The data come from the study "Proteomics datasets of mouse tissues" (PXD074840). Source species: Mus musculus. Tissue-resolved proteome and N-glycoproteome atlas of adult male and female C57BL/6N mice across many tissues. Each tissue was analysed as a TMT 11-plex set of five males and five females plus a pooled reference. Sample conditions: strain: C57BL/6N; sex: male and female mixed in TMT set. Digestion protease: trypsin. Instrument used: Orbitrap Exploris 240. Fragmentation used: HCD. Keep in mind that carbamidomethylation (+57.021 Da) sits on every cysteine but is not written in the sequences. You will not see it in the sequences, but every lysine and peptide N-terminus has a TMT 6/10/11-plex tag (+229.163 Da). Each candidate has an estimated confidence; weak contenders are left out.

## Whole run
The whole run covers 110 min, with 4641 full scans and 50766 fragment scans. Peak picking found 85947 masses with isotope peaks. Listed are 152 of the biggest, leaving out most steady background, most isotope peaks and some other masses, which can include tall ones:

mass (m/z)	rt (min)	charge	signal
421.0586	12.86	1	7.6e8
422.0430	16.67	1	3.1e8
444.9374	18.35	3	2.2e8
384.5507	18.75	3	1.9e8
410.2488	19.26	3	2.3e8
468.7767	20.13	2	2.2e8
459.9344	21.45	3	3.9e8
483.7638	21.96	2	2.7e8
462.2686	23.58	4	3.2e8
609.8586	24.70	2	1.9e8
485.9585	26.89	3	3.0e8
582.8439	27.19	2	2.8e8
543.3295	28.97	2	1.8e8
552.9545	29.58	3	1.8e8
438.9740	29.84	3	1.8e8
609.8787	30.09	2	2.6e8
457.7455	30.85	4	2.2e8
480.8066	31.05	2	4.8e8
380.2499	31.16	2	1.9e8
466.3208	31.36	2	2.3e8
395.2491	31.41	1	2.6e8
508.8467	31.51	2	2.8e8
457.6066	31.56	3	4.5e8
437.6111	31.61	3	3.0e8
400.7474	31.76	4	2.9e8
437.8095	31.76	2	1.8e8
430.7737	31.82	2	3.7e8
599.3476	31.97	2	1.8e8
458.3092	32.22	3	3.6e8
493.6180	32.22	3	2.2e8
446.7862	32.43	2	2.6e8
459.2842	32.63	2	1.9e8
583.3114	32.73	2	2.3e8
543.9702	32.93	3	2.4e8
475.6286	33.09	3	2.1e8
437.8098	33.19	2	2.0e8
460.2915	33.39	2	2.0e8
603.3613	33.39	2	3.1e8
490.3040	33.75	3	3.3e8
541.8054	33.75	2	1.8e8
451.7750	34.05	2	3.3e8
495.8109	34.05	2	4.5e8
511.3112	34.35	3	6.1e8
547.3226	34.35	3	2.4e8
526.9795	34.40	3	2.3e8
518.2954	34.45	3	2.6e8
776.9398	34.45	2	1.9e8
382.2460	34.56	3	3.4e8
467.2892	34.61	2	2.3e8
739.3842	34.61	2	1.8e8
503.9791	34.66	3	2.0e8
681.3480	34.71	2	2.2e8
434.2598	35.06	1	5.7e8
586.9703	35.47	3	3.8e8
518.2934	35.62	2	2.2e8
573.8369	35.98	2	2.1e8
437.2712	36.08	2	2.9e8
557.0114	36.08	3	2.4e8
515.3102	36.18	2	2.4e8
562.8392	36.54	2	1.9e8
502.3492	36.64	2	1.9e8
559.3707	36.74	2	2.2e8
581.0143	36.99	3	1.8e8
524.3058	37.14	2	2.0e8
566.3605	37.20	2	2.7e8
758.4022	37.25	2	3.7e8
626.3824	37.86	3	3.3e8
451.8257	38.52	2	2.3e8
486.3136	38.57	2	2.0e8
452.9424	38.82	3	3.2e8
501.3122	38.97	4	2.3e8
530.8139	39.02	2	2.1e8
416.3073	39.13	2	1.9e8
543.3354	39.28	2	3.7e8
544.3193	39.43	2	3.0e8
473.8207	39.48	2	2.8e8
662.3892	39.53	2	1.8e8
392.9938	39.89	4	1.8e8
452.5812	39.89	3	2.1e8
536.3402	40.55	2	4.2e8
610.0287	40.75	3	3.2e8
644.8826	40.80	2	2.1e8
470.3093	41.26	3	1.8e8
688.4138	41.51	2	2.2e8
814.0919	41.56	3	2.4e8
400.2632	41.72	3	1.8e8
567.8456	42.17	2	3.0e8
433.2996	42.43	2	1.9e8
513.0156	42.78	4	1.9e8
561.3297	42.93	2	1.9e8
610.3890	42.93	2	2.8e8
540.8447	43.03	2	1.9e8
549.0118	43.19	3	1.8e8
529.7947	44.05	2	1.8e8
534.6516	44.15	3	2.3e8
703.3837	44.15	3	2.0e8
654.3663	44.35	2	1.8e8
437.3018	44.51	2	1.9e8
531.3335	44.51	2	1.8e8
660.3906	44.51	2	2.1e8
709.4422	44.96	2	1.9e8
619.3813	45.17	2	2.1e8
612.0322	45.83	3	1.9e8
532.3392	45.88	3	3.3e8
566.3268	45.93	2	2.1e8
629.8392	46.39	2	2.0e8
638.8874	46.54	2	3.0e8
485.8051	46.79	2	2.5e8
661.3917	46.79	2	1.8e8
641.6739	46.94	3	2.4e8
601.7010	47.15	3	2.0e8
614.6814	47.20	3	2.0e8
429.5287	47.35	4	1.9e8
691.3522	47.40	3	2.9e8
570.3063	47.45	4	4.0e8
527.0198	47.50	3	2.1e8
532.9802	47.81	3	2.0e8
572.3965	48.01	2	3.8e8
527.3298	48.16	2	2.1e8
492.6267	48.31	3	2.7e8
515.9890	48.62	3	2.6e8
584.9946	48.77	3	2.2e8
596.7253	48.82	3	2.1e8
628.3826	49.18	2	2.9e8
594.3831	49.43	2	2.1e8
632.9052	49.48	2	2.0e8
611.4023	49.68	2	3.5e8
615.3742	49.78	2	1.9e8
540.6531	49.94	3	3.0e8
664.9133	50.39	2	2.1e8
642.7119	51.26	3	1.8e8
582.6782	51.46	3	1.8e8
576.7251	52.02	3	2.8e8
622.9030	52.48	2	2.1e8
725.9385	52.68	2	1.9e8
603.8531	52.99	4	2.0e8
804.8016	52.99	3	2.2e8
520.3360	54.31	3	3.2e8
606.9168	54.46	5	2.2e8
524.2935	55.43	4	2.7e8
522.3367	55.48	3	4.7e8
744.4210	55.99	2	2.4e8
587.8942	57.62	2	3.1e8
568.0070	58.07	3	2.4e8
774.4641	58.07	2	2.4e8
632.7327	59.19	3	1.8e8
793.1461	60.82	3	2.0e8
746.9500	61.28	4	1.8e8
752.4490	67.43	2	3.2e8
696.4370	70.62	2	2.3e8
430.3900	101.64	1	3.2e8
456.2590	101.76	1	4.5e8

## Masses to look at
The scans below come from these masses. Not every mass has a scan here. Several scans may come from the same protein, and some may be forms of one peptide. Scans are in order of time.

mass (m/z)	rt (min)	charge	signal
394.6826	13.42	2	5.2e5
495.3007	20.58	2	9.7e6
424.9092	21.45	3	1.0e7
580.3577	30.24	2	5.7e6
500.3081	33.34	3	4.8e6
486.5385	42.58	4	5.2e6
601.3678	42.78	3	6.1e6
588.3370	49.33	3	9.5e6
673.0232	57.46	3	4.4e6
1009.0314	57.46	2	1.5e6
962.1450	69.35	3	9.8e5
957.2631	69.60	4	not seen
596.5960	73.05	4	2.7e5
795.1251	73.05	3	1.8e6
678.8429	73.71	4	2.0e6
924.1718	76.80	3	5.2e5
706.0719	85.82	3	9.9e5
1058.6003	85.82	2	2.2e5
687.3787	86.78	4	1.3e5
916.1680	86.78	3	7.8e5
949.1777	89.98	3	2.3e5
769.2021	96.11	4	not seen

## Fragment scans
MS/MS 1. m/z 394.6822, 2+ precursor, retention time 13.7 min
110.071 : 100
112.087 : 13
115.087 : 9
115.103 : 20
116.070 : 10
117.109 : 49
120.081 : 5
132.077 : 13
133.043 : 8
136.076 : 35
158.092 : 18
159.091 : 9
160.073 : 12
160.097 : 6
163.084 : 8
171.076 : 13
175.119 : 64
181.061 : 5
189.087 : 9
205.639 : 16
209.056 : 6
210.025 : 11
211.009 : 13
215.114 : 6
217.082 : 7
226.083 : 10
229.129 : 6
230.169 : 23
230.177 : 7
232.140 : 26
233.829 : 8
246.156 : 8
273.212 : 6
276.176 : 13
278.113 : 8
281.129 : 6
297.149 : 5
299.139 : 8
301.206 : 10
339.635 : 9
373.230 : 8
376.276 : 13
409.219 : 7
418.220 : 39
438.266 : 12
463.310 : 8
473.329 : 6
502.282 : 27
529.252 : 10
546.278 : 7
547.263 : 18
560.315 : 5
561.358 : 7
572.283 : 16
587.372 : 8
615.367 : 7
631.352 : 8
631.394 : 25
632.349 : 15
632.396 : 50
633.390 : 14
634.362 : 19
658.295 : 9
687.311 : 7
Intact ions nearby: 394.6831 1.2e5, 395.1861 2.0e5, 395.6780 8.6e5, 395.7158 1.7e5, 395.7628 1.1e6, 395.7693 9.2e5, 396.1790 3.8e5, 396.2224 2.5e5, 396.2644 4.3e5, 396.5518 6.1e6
Sequences that fit: unidentified

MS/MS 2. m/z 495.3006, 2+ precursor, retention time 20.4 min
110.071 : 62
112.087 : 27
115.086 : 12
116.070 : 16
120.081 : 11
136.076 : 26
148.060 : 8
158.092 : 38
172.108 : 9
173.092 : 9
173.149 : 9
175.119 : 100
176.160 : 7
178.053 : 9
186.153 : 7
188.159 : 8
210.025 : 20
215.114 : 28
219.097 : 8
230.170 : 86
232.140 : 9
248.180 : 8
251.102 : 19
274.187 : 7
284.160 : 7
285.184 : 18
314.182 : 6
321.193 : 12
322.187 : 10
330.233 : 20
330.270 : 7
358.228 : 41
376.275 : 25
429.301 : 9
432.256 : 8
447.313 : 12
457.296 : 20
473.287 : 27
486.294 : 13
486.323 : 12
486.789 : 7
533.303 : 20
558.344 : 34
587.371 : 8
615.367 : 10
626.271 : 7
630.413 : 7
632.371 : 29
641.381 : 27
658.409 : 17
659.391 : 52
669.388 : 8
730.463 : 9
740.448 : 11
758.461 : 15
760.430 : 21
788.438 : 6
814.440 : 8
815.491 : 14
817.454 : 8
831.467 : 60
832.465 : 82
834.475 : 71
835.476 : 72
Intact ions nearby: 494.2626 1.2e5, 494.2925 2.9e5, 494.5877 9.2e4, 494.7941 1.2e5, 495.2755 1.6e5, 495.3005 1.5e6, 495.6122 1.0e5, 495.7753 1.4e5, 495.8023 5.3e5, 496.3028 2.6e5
Sequences that fit:
#1 QVTTVGR, 99%
Assigned peaks: immonium R-NH3 = 112.087, y1-NH3+ = 158.092, y1+ = 175.119, y2-NH3+ = 215.114, tag ion = 230.170, y2+ = 232.140, y3-NH3+ = 314.182, a1+ = 330.233, b1+ = 358.228, a2+ = 429.301, y4+ = 432.256, b2+ = 457.296, p-H2O++ = 486.294, p-NH3++ = 486.789, y5+ = 533.303, b3+ = 558.344, y6+ = 632.371, b4-H2O+ = 641.381, b4+ = 659.391, a5+ = 730.463, b5-H2O+ = 740.448, b5+ = 758.461

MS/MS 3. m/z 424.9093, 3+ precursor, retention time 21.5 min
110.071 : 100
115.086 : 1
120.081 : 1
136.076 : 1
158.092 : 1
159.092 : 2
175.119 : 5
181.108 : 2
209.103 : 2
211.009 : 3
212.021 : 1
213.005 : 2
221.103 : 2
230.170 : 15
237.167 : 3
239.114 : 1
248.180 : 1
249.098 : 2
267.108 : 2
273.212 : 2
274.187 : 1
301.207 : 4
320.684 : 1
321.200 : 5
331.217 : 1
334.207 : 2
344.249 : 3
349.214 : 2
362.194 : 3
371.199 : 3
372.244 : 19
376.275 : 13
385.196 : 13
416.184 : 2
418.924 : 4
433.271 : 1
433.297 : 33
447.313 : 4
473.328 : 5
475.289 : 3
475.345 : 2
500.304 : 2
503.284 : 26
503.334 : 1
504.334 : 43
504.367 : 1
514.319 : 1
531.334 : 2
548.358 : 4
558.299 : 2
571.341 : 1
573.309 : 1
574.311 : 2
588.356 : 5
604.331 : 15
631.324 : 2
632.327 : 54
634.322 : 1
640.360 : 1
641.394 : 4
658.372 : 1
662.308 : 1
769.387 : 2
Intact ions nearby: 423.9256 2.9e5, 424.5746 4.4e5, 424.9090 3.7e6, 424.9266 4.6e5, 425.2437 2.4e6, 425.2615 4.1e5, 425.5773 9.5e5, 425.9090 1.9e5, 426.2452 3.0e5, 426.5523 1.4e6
Sequences that fit:
#1 AAMEHAGK, 99%
Assigned peaks: immonium H = 110.071, internal HA-CO = 181.108, internal HA = 209.103, tag ion = 230.170, internal EH-CO = 239.114, internal EH-H2O = 249.098, internal EH = 267.108, a1+ = 273.212, b1+ = 301.207, y4++ = 321.200, a2+ = 344.249, b2+ = 372.244, y1+ = 376.275, b5++ = 385.196, y2+ = 433.297, a3+ = 475.289, b3+ = 503.284, y3+ = 504.334, a4+ = 604.331, b4+ = 632.327, y4+ = 641.394, b5+ = 769.387

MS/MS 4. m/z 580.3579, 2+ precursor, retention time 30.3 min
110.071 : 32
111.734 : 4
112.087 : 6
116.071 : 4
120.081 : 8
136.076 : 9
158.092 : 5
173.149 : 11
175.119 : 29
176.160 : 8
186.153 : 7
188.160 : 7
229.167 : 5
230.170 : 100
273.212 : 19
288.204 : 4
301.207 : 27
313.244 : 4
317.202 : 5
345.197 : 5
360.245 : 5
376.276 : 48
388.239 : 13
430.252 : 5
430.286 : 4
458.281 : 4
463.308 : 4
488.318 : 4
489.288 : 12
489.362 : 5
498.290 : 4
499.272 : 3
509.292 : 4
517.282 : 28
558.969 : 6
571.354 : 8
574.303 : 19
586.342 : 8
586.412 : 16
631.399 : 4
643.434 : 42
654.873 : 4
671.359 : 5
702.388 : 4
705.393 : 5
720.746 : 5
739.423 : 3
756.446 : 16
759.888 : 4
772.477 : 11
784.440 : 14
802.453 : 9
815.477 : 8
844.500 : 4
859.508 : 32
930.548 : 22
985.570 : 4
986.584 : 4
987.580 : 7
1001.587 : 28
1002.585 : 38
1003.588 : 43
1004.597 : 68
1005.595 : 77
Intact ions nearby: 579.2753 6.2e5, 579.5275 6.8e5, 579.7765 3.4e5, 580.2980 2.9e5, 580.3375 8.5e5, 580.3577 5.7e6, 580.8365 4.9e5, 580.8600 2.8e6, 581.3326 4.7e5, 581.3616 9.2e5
Sequences that fit:
#1 ATDPGIK, 60%
#2 ATDGPIK, 5%
The order of two neighbouring residues is in doubt.
Assigned peaks (first sequence): tag ion = 230.170, a1+ = 273.212, b1+ = 301.207, y1+ = 376.276, a3+ = 489.288, y2+ = 489.362, b3-H2O+ = 499.272, b3+ = 517.282, p-H2O++ = 571.354, y4+ = 643.434, b5+ = 671.359, a6+ = 756.446, b6+ = 784.440, y6+ = 859.508

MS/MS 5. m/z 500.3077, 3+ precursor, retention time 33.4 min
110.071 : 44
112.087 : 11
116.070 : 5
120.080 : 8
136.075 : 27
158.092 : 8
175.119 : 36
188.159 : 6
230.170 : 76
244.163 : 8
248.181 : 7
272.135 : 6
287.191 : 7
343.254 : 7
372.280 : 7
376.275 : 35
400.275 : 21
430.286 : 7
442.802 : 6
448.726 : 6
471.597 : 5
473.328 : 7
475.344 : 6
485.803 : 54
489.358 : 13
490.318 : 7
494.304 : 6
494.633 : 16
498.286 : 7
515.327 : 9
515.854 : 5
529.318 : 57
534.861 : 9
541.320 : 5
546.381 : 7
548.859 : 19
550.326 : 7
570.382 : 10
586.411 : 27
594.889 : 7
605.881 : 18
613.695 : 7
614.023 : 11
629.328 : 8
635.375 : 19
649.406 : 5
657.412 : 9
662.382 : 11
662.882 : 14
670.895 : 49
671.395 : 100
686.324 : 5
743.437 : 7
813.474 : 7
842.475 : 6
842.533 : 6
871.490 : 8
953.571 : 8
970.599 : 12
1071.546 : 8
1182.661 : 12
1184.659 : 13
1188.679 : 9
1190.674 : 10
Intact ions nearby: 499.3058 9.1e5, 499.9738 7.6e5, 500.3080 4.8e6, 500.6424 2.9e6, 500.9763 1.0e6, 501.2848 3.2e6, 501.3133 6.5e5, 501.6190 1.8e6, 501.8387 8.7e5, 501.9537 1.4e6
Sequences that fit:
#1 GLEPLKNNR, 99%
Assigned peaks: immonium R-NH3 = 112.087, y1-NH3+ = 158.092, y1+ = 175.119, tag ion = 230.170, y2-NH3+ = 272.135, b1+ = 287.191, a2+ = 372.280, b2+ = 400.275, y6++ = 485.803, p-H2O+++ = 494.304, p-NH3+++ = 494.633, b3+ = 529.318, y7-H2O++ = 541.320, b6++ = 548.859, y7++ = 550.326, b7++ = 605.881, y4-NH3+ = 743.437, y6-NH3+ = 953.571, y6+ = 970.599

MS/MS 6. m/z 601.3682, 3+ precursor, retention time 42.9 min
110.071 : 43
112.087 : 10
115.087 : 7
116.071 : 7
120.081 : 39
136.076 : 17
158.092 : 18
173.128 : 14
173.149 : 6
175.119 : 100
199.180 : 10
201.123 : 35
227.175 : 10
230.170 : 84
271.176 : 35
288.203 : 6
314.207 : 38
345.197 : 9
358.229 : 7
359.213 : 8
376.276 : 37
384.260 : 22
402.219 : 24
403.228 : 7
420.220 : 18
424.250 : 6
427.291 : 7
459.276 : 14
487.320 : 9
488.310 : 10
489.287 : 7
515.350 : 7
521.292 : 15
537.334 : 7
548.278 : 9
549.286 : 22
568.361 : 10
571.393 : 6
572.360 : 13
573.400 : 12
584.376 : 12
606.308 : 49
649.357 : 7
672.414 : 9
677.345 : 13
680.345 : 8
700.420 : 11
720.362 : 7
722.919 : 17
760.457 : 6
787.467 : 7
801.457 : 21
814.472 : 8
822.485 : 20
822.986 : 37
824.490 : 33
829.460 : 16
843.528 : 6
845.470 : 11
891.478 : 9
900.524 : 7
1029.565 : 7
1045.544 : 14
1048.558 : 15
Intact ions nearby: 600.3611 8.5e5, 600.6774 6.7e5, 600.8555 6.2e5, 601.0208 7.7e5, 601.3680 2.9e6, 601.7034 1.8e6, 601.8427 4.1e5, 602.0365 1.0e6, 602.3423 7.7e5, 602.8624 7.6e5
Sequences that fit:
#1 GATIQELNTIRK, 90%
Assigned peaks: immonium R-NH3 = 112.087, tag ion = 230.170, b2+ = 358.229, y1+ = 376.276, b3+ = 459.276, y6++ = 487.320, y2-NH3+ = 515.350, b4+ = 572.360, y9++ = 672.414, b5+ = 700.420, b6+ = 829.460, y5-NH3+ = 843.528

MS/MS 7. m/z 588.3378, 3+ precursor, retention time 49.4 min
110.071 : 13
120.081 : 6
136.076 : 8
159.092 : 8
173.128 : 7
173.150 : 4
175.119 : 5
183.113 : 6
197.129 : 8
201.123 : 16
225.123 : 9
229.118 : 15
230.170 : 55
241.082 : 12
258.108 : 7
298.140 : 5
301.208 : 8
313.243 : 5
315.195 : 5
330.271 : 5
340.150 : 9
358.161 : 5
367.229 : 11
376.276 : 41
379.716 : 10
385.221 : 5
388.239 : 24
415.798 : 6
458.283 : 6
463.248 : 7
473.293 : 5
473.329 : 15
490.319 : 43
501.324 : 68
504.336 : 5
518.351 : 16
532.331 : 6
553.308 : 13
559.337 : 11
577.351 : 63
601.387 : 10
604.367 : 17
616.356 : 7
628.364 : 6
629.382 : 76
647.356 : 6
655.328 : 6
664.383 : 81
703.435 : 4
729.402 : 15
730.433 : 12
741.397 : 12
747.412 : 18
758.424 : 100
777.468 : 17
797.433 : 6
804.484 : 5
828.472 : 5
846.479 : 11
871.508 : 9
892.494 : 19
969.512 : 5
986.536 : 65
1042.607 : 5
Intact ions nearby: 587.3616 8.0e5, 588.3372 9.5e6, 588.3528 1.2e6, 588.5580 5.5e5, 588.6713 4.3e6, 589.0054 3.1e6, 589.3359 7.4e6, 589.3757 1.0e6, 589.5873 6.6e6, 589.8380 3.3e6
Sequences that fit:
#1 ASLQELDLSSNK, 99%
Assigned peaks: internal SL-CO = 173.128, internal SL-H2O = 183.113, internal SL = 201.123, internal LD = 229.118, tag ion = 230.170, internal QE = 258.108, b1+ = 301.208, internal ELD-H2O = 340.150, internal ELD = 358.161, y1+ = 376.276, b2+ = 388.239, y2-NH3+ = 473.293, a3+ = 473.329, y2+ = 490.319, b3+ = 501.324, y3-H2O+ = 559.337, y3+ = 577.351, a4+ = 601.387, b4+ = 629.382, y4-NH3+ = 647.356, y4+ = 664.383, a5+ = 730.433, b5-NH3+ = 741.397, b5+ = 758.424, y5+ = 777.468, b6+ = 871.508, y6+ = 892.494, b7-NH3+ = 969.512, b7+ = 986.536

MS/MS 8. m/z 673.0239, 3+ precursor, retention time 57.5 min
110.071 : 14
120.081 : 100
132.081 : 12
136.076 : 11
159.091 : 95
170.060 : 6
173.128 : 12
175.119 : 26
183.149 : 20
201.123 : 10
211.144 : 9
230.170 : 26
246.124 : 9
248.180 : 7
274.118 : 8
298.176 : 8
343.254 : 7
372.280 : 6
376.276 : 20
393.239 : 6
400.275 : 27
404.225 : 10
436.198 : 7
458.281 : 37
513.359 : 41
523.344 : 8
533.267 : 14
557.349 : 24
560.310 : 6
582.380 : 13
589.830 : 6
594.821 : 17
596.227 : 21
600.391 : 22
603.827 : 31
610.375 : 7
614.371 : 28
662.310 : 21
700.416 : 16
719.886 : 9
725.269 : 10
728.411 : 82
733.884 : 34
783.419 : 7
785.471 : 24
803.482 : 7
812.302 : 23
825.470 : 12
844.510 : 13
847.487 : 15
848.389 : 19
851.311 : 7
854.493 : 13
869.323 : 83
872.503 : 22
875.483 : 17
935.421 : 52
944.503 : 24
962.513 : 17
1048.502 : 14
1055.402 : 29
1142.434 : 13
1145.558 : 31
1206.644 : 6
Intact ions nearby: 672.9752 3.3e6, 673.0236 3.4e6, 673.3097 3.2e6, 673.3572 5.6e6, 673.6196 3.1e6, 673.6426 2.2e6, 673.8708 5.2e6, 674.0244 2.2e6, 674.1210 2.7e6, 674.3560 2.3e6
Sequences that fit:
#1 GLLSQGSPLSWEETQR, 99%
Assigned peaks: immonium W = 159.091, y1+ = 175.119, tag ion = 230.170, internal SPL = 298.176, a2+ = 372.280, b2+ = 400.275, y3+ = 404.225, b3+ = 513.359, y4+ = 533.267, b4-H2O+ = 582.380, b4+ = 600.391, y5+ = 662.310, b6+ = 785.471, a7+ = 844.510, y6+ = 848.389, b7-H2O+ = 854.493, b7+ = 872.503, y7+ = 935.421, y8+ = 1048.502, y9+ = 1145.558
Probably co-isolated: LDVGNFSWGSECCTR/3 at m/z 672.98, with y3+ = 436.198, b2+ = 458.281, b3+ = 557.349, y4+ = 596.227, b4+ = 614.371, y5+ = 725.269, b5+ = 728.411, y6+ = 812.302, y7+ = 869.323, b6+ = 875.483, b7+ = 962.513, y8+ = 1055.402, y9+ = 1142.434

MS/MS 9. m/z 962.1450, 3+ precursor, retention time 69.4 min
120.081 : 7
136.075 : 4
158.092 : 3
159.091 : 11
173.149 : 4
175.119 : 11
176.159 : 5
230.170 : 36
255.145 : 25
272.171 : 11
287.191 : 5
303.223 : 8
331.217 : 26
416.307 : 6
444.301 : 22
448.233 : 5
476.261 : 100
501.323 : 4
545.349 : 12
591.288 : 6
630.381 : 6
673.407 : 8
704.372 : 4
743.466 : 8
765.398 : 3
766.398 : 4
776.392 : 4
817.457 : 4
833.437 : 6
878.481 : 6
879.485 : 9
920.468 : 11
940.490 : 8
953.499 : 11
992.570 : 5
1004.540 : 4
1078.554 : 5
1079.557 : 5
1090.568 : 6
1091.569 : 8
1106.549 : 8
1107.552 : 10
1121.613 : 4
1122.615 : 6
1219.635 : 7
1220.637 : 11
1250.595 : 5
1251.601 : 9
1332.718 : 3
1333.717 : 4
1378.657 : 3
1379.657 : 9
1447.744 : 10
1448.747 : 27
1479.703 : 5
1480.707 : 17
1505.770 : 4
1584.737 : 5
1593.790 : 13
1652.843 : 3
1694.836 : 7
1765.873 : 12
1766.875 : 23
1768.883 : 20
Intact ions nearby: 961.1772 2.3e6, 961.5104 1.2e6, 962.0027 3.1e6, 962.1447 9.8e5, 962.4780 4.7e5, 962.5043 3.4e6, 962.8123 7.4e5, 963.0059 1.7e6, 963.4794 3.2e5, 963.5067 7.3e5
Sequences that fit:
#1 TLWLWECDITAEGCKDLCR, 90%
Assigned peaks: y1-NH3+ = 158.092, immonium W = 159.091, y1+ = 175.119, tag ion = 230.170, a1+ = 303.223, b1+ = 331.217, a2+ = 416.307, b2+ = 444.301, y3+ = 448.233, b3+ = 630.381, b4+ = 743.466, y11++ = 776.392
Probably co-isolated: TLTQCSWLLDGFPR/2 at m/z 962.00, with y2+ = 272.171, y4+ = 476.261, b3+ = 545.349, y5+ = 591.288, b4+ = 673.407, y6+ = 704.372, y7+ = 817.457, b5+ = 833.437, b6+ = 920.468, y9+ = 1090.568, b7+ = 1106.549, b8+ = 1219.635, y10+ = 1250.595, b9+ = 1332.718, y11+ = 1378.657, b10+ = 1447.744, y12+ = 1479.703

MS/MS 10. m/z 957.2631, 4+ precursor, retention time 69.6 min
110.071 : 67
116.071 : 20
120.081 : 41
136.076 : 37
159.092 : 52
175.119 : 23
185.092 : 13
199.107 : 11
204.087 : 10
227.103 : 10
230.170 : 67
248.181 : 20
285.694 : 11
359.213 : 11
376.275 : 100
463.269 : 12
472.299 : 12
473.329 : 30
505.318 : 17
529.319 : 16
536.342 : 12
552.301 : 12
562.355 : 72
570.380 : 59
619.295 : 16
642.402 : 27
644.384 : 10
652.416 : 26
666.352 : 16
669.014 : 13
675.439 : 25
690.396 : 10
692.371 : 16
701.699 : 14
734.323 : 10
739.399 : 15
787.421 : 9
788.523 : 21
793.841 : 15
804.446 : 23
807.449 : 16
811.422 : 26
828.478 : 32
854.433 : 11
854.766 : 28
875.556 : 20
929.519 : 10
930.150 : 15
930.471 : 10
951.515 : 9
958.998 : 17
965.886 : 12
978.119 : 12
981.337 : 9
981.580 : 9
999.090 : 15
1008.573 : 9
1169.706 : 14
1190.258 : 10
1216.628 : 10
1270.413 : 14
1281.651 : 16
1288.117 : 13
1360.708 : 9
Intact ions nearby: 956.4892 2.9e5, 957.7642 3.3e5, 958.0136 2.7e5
Sequences that fit:
#1 EFIANHPDYKQDSVITDEINYSLIWK, 98%
Assigned peaks: immonium H = 110.071, immonium F = 120.081, immonium Y = 136.076, immonium W = 159.092, tag ion = 230.170, b1+ = 359.213, y1+ = 376.275, y2+ = 562.355, y3+ = 675.439, b4+ = 690.396, b14+++ = 701.699, b15+++ = 739.399, b5-NH3+ = 787.421, y4+ = 788.523, b5+ = 804.446, b17+++ = 811.422, b18+++ = 854.433, b18+++ isotope = 854.766, y5+ = 875.556, b20+++ = 930.150, b12++ = 958.998, b17++ = 1216.628

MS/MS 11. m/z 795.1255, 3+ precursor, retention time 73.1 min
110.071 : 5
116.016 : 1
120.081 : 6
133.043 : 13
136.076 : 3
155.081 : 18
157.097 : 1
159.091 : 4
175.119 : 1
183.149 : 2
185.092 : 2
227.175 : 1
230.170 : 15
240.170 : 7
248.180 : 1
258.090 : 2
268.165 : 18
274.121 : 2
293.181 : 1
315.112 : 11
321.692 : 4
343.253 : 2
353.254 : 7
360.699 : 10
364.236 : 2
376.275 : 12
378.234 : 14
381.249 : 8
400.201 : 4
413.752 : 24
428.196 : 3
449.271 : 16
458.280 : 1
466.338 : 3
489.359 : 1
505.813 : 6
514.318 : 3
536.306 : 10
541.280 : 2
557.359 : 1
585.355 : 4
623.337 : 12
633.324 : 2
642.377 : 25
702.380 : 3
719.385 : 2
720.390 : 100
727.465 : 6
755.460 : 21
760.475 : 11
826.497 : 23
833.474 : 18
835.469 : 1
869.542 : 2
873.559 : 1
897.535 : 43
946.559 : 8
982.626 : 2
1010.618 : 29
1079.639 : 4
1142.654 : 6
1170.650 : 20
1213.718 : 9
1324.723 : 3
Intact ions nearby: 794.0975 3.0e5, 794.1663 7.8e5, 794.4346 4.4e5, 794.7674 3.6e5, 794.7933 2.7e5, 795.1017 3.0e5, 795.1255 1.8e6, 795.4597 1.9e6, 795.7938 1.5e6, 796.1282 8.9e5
Sequences that fit:
#1 LGNAGIAALCPGLLLPSCK, 99%
Assigned peaks: immonium C(cam) = 133.043, internal PG = 155.081, internal PS-CO = 157.097, internal PS = 185.092, internal LL = 227.175, tag ion = 230.170, internal CP = 258.090, internal PGL = 268.165, internal LC = 274.121, internal CPG = 315.112, b1+ = 343.253, y4++ = 360.699, y1+ = 376.275, internal PGLL = 381.249, internal LCPG = 428.196, b3+ = 514.318, y2+ = 536.306, a4+ = 557.359, b4+ = 585.355, y3+ = 623.337, b5+ = 642.377, y4-H2O+ = 702.380, y4+ = 720.390, a6+ = 727.465, b6+ = 755.460, b7+ = 826.497, y5+ = 833.474, a8+ = 869.542, b8+ = 897.535, y6+ = 946.559, a9+ = 982.626, b9+ = 1010.618, a10+ = 1142.654, b10+ = 1170.650, y9+ = 1213.718, b12+ = 1324.723

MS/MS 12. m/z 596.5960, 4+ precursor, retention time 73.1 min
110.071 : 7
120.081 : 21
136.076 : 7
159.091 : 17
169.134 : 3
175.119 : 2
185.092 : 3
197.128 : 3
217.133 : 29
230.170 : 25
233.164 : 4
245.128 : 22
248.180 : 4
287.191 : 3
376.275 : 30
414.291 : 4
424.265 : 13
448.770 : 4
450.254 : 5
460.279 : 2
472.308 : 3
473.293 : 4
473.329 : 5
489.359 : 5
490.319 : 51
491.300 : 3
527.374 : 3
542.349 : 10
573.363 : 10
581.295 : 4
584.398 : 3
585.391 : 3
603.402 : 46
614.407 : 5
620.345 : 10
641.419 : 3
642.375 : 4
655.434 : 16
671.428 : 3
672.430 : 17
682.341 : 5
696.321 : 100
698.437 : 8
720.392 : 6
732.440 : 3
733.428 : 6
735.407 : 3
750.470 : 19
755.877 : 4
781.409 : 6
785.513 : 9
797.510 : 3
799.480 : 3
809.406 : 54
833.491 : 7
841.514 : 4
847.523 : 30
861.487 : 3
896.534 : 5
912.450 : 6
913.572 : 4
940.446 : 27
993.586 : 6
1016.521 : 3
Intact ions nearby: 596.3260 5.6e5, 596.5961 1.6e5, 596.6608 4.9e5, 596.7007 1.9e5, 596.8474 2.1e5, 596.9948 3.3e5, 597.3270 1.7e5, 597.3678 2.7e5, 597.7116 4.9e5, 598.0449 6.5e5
The same neutral mass as scan 11, at another charge and at about the same time. The peaks in common include scan 11's b5+, y1+, y4+ and y5+.
Sequences that fit:
#1 LGNAGIAALCPGLLLPSCK, 60%
Assigned peaks: tag ion = 230.170, y1+ = 376.275, b5+ = 642.375, y4+ = 720.392, y11-NH3++ = 735.407, y5+ = 833.491, b9-NH3+ = 993.586
Probably co-isolated: GYMDLMPFINK/3 at m/z 596.33, with b2+ = 450.254, y2+ = 490.319, b3+ = 581.295, y3+ = 603.402, b4+ = 696.321, y4+ = 750.470, b5+ = 809.406, y5+ = 847.523, b6+ = 940.446

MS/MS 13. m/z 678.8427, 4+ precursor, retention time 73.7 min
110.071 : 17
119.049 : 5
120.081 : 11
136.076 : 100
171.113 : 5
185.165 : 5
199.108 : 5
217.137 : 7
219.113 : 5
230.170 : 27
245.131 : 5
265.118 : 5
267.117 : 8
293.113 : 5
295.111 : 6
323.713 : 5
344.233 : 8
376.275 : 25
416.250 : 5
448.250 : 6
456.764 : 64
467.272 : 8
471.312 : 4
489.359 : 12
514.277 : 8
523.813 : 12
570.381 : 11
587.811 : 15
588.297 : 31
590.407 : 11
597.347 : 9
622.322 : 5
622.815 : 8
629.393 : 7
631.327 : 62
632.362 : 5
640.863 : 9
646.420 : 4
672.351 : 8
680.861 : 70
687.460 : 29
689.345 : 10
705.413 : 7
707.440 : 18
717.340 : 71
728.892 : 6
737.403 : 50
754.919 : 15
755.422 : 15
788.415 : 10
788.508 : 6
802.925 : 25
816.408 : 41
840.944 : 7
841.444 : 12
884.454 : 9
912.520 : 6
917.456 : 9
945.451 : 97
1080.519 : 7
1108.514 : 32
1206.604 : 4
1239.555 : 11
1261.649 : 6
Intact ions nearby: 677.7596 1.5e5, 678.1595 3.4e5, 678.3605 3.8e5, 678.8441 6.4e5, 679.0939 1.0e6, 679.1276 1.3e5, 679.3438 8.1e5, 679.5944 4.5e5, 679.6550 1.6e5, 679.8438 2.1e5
Sequences that fit:
#1 WGDEVEYMLVSFDHENRK, 99%
Assigned peaks: immonium H = 110.071, immonium F = 120.081, immonium Y = 136.076, internal ML-CO = 217.137, tag ion = 230.170, internal ML = 245.131, internal EY-CO = 265.118, internal YM-CO = 267.117, internal EY = 293.113, internal YM = 295.111, y3++ = 323.713, y1+ = 376.275, b1+ = 416.250, y5-NH3++ = 448.250, y5++ = 456.764, y6++ = 514.277, y7++ = 587.811, b3+ = 588.297, y8-H2O++ = 622.322, y8-NH3++ = 622.815, y3-NH3+ = 629.393, y8++ = 631.327, y3+ = 646.420, y9-NH3++ = 672.351, y9++ = 680.861, a4+ = 689.345, b4+ = 717.340, y10-NH3++ = 728.892, y10++ = 737.403, a5+ = 788.415, y11++ = 802.925, b5+ = 816.408, y12++ = 884.454, y5+ = 912.520, a6+ = 917.456, b6+ = 945.451, a7+ = 1080.519, b7+ = 1108.514, b8+ = 1239.555, y8+ = 1261.649

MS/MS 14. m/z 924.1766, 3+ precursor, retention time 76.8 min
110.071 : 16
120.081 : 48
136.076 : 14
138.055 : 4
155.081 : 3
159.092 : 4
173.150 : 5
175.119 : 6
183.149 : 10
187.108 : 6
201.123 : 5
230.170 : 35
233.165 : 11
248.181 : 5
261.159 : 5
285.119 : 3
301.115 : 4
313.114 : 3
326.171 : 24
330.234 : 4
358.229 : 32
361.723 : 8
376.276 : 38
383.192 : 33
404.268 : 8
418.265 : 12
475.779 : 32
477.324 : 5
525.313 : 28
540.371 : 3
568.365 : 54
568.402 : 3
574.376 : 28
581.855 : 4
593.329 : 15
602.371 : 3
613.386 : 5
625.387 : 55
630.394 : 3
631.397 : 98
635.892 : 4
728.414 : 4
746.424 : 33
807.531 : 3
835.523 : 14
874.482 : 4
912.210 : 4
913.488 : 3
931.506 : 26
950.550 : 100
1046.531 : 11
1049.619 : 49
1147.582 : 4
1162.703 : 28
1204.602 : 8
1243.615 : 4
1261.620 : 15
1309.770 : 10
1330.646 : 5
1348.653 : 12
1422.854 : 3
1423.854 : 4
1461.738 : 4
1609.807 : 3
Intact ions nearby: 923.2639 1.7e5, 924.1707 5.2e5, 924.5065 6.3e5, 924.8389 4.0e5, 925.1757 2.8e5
Sequences that fit:
#1 QPLGPIDVLFLSGGTDGQDGPTK, 99%
Assigned peaks: immonium F = 120.081, internal GP = 155.081, internal LS = 201.123, tag ion = 230.170, internal LF-CO = 233.165, internal LF = 261.159, internal DGQ = 301.115, internal PID = 326.171, a1+ = 330.234, b1+ = 358.229, y1+ = 376.276, internal GPID = 383.192, y2+ = 477.324, a3+ = 540.371, b3+ = 568.365, y3+ = 574.376, internal PLGPID = 593.329, y4-H2O+ = 613.386, b4+ = 625.387, y4+ = 631.397, y5-H2O+ = 728.414, y5+ = 746.424, a6+ = 807.531, b6+ = 835.523, y6+ = 874.482, y7-H2O+ = 913.488, y7+ = 931.506, b7+ = 950.550, y8+ = 1046.531, b8+ = 1049.619, y9+ = 1147.582, b9+ = 1162.703, y10+ = 1204.602, y11-H2O+ = 1243.615, y11+ = 1261.620, b10+ = 1309.770, y12-H2O+ = 1330.646, y12+ = 1348.653, b11+ = 1422.854, b11+ isotope = 1423.854, y13+ = 1461.738

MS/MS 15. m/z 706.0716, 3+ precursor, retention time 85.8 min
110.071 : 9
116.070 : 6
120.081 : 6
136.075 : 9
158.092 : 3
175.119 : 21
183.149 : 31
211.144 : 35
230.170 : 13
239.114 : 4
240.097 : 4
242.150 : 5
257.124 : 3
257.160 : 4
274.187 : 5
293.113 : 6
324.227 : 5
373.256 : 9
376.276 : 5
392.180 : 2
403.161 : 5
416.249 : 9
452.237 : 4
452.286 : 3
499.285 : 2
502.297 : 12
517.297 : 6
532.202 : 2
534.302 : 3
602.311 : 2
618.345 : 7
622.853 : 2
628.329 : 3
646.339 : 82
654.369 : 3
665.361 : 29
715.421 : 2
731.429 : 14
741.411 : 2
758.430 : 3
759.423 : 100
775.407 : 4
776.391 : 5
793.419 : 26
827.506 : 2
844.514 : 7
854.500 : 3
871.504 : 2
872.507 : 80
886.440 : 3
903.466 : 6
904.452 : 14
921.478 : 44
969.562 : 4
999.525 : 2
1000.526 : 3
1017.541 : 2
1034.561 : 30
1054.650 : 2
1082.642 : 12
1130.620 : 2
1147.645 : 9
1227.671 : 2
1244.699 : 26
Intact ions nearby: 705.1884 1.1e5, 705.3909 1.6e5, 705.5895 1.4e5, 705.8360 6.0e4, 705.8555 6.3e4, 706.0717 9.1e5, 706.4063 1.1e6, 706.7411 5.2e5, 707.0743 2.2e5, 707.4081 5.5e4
Sequences that fit:
#1 WTELLPLIQQYEVVR, 99%
Assigned peaks: immonium Y = 136.075, y1-NH3+ = 158.092, y1+ = 175.119, internal LP-CO = 183.149, internal LP = 211.144, tag ion = 230.170, internal IQ = 242.150, internal QQ = 257.124, y2-NH3+ = 257.160, y2+ = 274.187, internal YE = 293.113, internal LLP = 324.227, y3+ = 373.256, internal YEV = 392.180, b1+ = 416.249, y7-H2O++ = 452.237, internal PLIQ = 452.286, b2-H2O+ = 499.285, y4+ = 502.297, b2+ = 517.297, a3+ = 618.345, y10++ = 622.853, b3-H2O+ = 628.329, b3+ = 646.339, y5+ = 665.361, a4+ = 731.429, b4-H2O+ = 741.411, b4+ = 759.423, y6-H2O+ = 775.407, y6-NH3+ = 776.391, y6+ = 793.419, a5+ = 844.514, b5-H2O+ = 854.500, b5+ = 872.507, y7-H2O+ = 903.466, y7-NH3+ = 904.452, y7+ = 921.478, b6+ = 969.562, y8-NH3+ = 1017.541, y8+ = 1034.561, a7+ = 1054.650, b7+ = 1082.642, y9-NH3+ = 1130.620, y9+ = 1147.645, y10-NH3+ = 1227.671, y10+ = 1244.699

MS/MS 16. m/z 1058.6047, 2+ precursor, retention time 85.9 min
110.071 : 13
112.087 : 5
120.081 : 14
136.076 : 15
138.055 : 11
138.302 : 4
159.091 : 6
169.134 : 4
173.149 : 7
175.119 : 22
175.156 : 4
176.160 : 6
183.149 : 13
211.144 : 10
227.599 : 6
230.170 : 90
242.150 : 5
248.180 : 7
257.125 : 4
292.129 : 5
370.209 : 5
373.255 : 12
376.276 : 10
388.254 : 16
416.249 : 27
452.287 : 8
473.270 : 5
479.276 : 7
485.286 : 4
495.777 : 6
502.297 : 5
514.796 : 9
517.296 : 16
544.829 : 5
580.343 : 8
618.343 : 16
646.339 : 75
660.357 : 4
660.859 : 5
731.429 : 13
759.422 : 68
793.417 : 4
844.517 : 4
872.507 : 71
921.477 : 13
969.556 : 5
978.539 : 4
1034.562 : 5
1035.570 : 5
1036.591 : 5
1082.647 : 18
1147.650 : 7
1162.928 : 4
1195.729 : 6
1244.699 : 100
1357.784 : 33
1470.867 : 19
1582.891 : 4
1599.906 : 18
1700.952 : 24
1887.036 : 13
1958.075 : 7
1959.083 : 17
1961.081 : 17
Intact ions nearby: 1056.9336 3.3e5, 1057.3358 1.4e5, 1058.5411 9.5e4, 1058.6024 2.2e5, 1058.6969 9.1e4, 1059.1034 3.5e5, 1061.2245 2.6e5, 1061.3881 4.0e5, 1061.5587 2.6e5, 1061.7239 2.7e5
The same neutral mass as scan 15, at another charge and at about the same time. Shared peaks include scan 15's y1+, y3+, y4+, y6+, y7+, y8+, y9+ and y10+.
Sequences that fit:
#1 WTELLPLIQQYEVVR, 99%
Assigned peaks: immonium R-NH3 = 112.087, immonium Y = 136.076, immonium W = 159.091, y1+ = 175.119, internal LP-CO = 183.149, internal LP = 211.144, tag ion = 230.170, internal IQ = 242.150, internal QQ = 257.125, internal QY = 292.129, internal IQQ = 370.209, y3+ = 373.255, a1+ = 388.254, b1+ = 416.249, internal PLIQ = 452.287, y4+ = 502.297, b2+ = 517.296, internal PLIQQ = 580.343, a3+ = 618.343, b3+ = 646.339, a4+ = 731.429, b4+ = 759.422, y6+ = 793.417, a5+ = 844.517, b5+ = 872.507, y7+ = 921.477, b6+ = 969.556, y8+ = 1034.562, y8+ isotope = 1035.570, b7+ = 1082.647, y9+ = 1147.650, b8+ = 1195.729, y10+ = 1244.699, y11+ = 1357.784, y12+ = 1470.867, y13-NH3+ = 1582.891, y13+ = 1599.906, y14+ = 1700.952

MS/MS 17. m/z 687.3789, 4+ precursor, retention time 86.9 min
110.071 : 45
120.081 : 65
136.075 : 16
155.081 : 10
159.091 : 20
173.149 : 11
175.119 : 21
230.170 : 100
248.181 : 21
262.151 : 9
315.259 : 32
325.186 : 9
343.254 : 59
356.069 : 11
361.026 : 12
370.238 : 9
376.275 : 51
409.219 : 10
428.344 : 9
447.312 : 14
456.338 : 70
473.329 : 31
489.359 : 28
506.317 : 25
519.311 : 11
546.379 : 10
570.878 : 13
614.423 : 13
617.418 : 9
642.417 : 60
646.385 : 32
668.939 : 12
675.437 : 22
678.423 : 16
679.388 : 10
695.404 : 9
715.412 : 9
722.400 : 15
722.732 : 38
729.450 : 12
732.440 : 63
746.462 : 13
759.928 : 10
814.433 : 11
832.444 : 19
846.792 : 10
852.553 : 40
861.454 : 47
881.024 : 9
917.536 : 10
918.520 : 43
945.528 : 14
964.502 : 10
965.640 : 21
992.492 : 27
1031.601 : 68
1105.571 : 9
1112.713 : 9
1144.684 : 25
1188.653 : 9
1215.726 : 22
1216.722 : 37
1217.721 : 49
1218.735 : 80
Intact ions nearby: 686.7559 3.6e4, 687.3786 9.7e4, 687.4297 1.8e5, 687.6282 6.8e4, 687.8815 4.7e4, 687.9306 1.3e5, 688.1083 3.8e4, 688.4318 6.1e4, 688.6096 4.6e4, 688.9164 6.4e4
Sequences that fit:
#1 LLCESLLEPGCQLESLWIK, 90%
Assigned peaks: immonium W = 159.091, tag ion = 230.170, a1+ = 315.259, b1+ = 343.254, y1+ = 376.275, a2+ = 428.344, b2+ = 456.338, y2+ = 489.359, y3+ = 675.437, b5-H2O+ = 814.433, b5+ = 832.444, a6+ = 917.536, b6+ = 945.528
Probably co-isolated: LLWPLLFSR/2 at m/z 687.43, with y1+ = 175.119, y2+ = 262.151, y3+ = 409.219, b3+ = 642.417, y6+ = 732.440, b5+ = 852.553, y7+ = 918.520, b6+ = 965.640, y8+ = 1031.601, b7+ = 1112.713

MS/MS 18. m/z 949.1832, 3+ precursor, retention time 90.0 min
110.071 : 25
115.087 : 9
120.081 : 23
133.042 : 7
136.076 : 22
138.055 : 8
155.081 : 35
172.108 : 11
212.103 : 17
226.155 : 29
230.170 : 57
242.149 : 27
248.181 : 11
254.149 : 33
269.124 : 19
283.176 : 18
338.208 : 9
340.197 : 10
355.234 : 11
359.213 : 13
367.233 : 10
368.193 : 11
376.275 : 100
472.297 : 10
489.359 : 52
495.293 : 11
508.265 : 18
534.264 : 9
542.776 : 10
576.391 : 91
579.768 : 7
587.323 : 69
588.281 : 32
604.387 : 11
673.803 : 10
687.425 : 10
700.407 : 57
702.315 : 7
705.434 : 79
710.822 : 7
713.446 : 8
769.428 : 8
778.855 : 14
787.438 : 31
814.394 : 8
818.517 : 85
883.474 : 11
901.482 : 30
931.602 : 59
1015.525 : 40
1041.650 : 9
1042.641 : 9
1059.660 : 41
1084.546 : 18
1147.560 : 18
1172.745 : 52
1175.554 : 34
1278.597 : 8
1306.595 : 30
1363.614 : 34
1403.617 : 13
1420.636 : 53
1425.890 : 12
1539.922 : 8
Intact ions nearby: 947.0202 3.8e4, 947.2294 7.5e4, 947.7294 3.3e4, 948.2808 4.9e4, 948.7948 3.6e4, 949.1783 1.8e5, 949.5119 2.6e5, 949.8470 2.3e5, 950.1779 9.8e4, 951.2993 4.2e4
Sequences that fit:
#1 ELDLSNNCMGGPGVLQLLESLK, 90%
Assigned peaks: immonium C(cam) = 133.042, internal GP = 155.081, internal GGP = 212.103, tag ion = 230.170, internal LQ = 242.149, internal PGV = 254.149, internal GGPG = 269.124, internal LQL = 355.234, b1+ = 359.213, internal PGVL = 367.233, y1+ = 376.275, b2+ = 472.297, y2+ = 489.359, internal PGVLQ = 495.293, y3+ = 576.391, b3+ = 587.323, y4-H2O+ = 687.425, b4+ = 700.407, y4+ = 705.434, y11++ = 713.446, b5-H2O+ = 769.428, b5+ = 787.438, y5+ = 818.517, b6-H2O+ = 883.474, b6+ = 901.482, y6+ = 931.602, b7+ = 1015.525, y7-H2O+ = 1041.650, y7-NH3+ = 1042.641, y7+ = 1059.660, a8+ = 1147.560, y8+ = 1172.745, b8+ = 1175.554, a9+ = 1278.597, b9+ = 1306.595, b10+ = 1363.614, b11-NH3+ = 1403.617, b11+ = 1420.636, y11+ = 1425.890, y13+ = 1539.922

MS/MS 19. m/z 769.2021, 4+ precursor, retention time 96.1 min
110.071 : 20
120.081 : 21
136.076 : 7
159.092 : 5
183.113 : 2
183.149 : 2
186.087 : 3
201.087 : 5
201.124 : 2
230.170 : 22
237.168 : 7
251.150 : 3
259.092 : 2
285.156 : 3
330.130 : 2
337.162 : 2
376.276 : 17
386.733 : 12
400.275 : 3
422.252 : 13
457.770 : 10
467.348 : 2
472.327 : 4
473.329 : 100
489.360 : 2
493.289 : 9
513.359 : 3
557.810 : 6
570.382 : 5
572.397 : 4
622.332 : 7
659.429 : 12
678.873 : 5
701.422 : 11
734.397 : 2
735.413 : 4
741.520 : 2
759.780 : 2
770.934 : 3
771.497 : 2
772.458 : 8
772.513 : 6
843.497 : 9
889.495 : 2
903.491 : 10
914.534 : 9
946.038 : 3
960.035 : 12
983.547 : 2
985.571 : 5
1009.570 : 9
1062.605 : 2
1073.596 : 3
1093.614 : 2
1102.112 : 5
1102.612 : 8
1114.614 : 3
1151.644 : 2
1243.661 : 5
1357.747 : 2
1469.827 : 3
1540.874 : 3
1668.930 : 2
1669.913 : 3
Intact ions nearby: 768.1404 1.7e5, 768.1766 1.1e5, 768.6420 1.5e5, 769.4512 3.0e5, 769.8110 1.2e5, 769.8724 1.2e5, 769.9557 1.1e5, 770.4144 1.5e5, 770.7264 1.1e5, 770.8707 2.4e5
Sequences that fit:
#1 AVLGMAAAAEELLAQHLVQGVISVPK, 99%
Assigned peaks: immonium H = 110.071, internal IS-H2O = 183.113, internal QG = 186.087, internal AE = 201.087, internal IS = 201.124, tag ion = 230.170, y2++ = 237.168, internal HL = 251.150, internal EE = 259.092, internal VQG = 285.156, internal AEE = 330.130, internal AQH = 337.162, y1+ = 376.276, b2+ = 400.275, y2+ = 473.329, b3+ = 513.359, b4+ = 570.382, y3+ = 572.397, y4+ = 659.429, b5+ = 701.422, b6+ = 772.458, y5+ = 772.513, b7+ = 843.497, b16++ = 903.491, b8+ = 914.534, b17++ = 960.035, b9+ = 985.571, b18++ = 1009.570, b19++ = 1073.596, b20++ = 1102.112, b20++ isotope = 1102.612, b10+ = 1114.614, b21++ = 1151.644, b11+ = 1243.661, b13+ = 1469.827, b14+ = 1540.874, b15+ = 1668.930

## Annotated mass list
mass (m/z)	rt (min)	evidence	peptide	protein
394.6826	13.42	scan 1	unknown	-
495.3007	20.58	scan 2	QVTTVGR	Slc43a2
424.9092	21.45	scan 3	AAMEHAGK	Glyctk
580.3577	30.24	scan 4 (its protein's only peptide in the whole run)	ATDPGIK (uncertain)	Clvs2, if the peptide is right (rests on one peptide)
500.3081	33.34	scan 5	GLEPLKNNR	Gclc
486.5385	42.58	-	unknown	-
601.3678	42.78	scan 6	GATIQELNTIRK	Glyctk
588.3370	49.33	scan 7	ASLQELDLSSNK	Rnh1
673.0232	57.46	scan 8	GLLSQGSPLSWEETQR	Gclc
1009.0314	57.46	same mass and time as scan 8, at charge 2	GLLSQGSPLSWEETQR	Gclc
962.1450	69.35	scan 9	TLWLWECDITAEGCKDLCR	Rnh1
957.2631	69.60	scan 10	EFIANHPDYKQDSVITDEINYSLIWK	Gclc
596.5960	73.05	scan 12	LGNAGIAALCPGLLLPSCK (uncertain)	Rnh1, if the peptide is right
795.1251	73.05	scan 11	LGNAGIAALCPGLLLPSCK	Rnh1
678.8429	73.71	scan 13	WGDEVEYMLVSFDHENRK	Gclc
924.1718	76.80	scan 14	QPLGPIDVLFLSGGTDGQDGPTK	Glyctk
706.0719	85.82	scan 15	WTELLPLIQQYEVVR	Rnh1
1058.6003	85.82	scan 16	WTELLPLIQQYEVVR	Rnh1
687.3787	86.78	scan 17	LLCESLLEPGCQLESLWIK	Rnh1
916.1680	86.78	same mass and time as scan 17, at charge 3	LLCESLLEPGCQLESLWIK	Rnh1
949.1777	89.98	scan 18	ELDLSNNCMGGPGVLQLLESLK	Rnh1
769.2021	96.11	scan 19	AVLGMAAAAEELLAQHLVQGVISVPK	Glyctk

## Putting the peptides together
- Scans 3, 6, 14 and 19: 4 peptides of Glycerate kinase (Glyctk, Q8QZY2). These scans cover residues 89-114, 118-125, 206-217 and 437-459 of its 523 residues.
- Scans 5, 8, 10 and 13: 4 peptides of Glutamate--cysteine ligase catalytic subunit (Gclc, P97494). These scans cover residues 2-17, 47-64, 313-321 and 579-604 of its 637 residues.
- Scans 7, 9, 11, 15, 16, 17 and 18: 6 peptides of Ribonuclease inhibitor (Rnh1, Q91VI7). These scans cover residues 15-29, 222-252, 255-273, 298-316 and 397-418 of its 456 residues. Scan 12 may belong here too.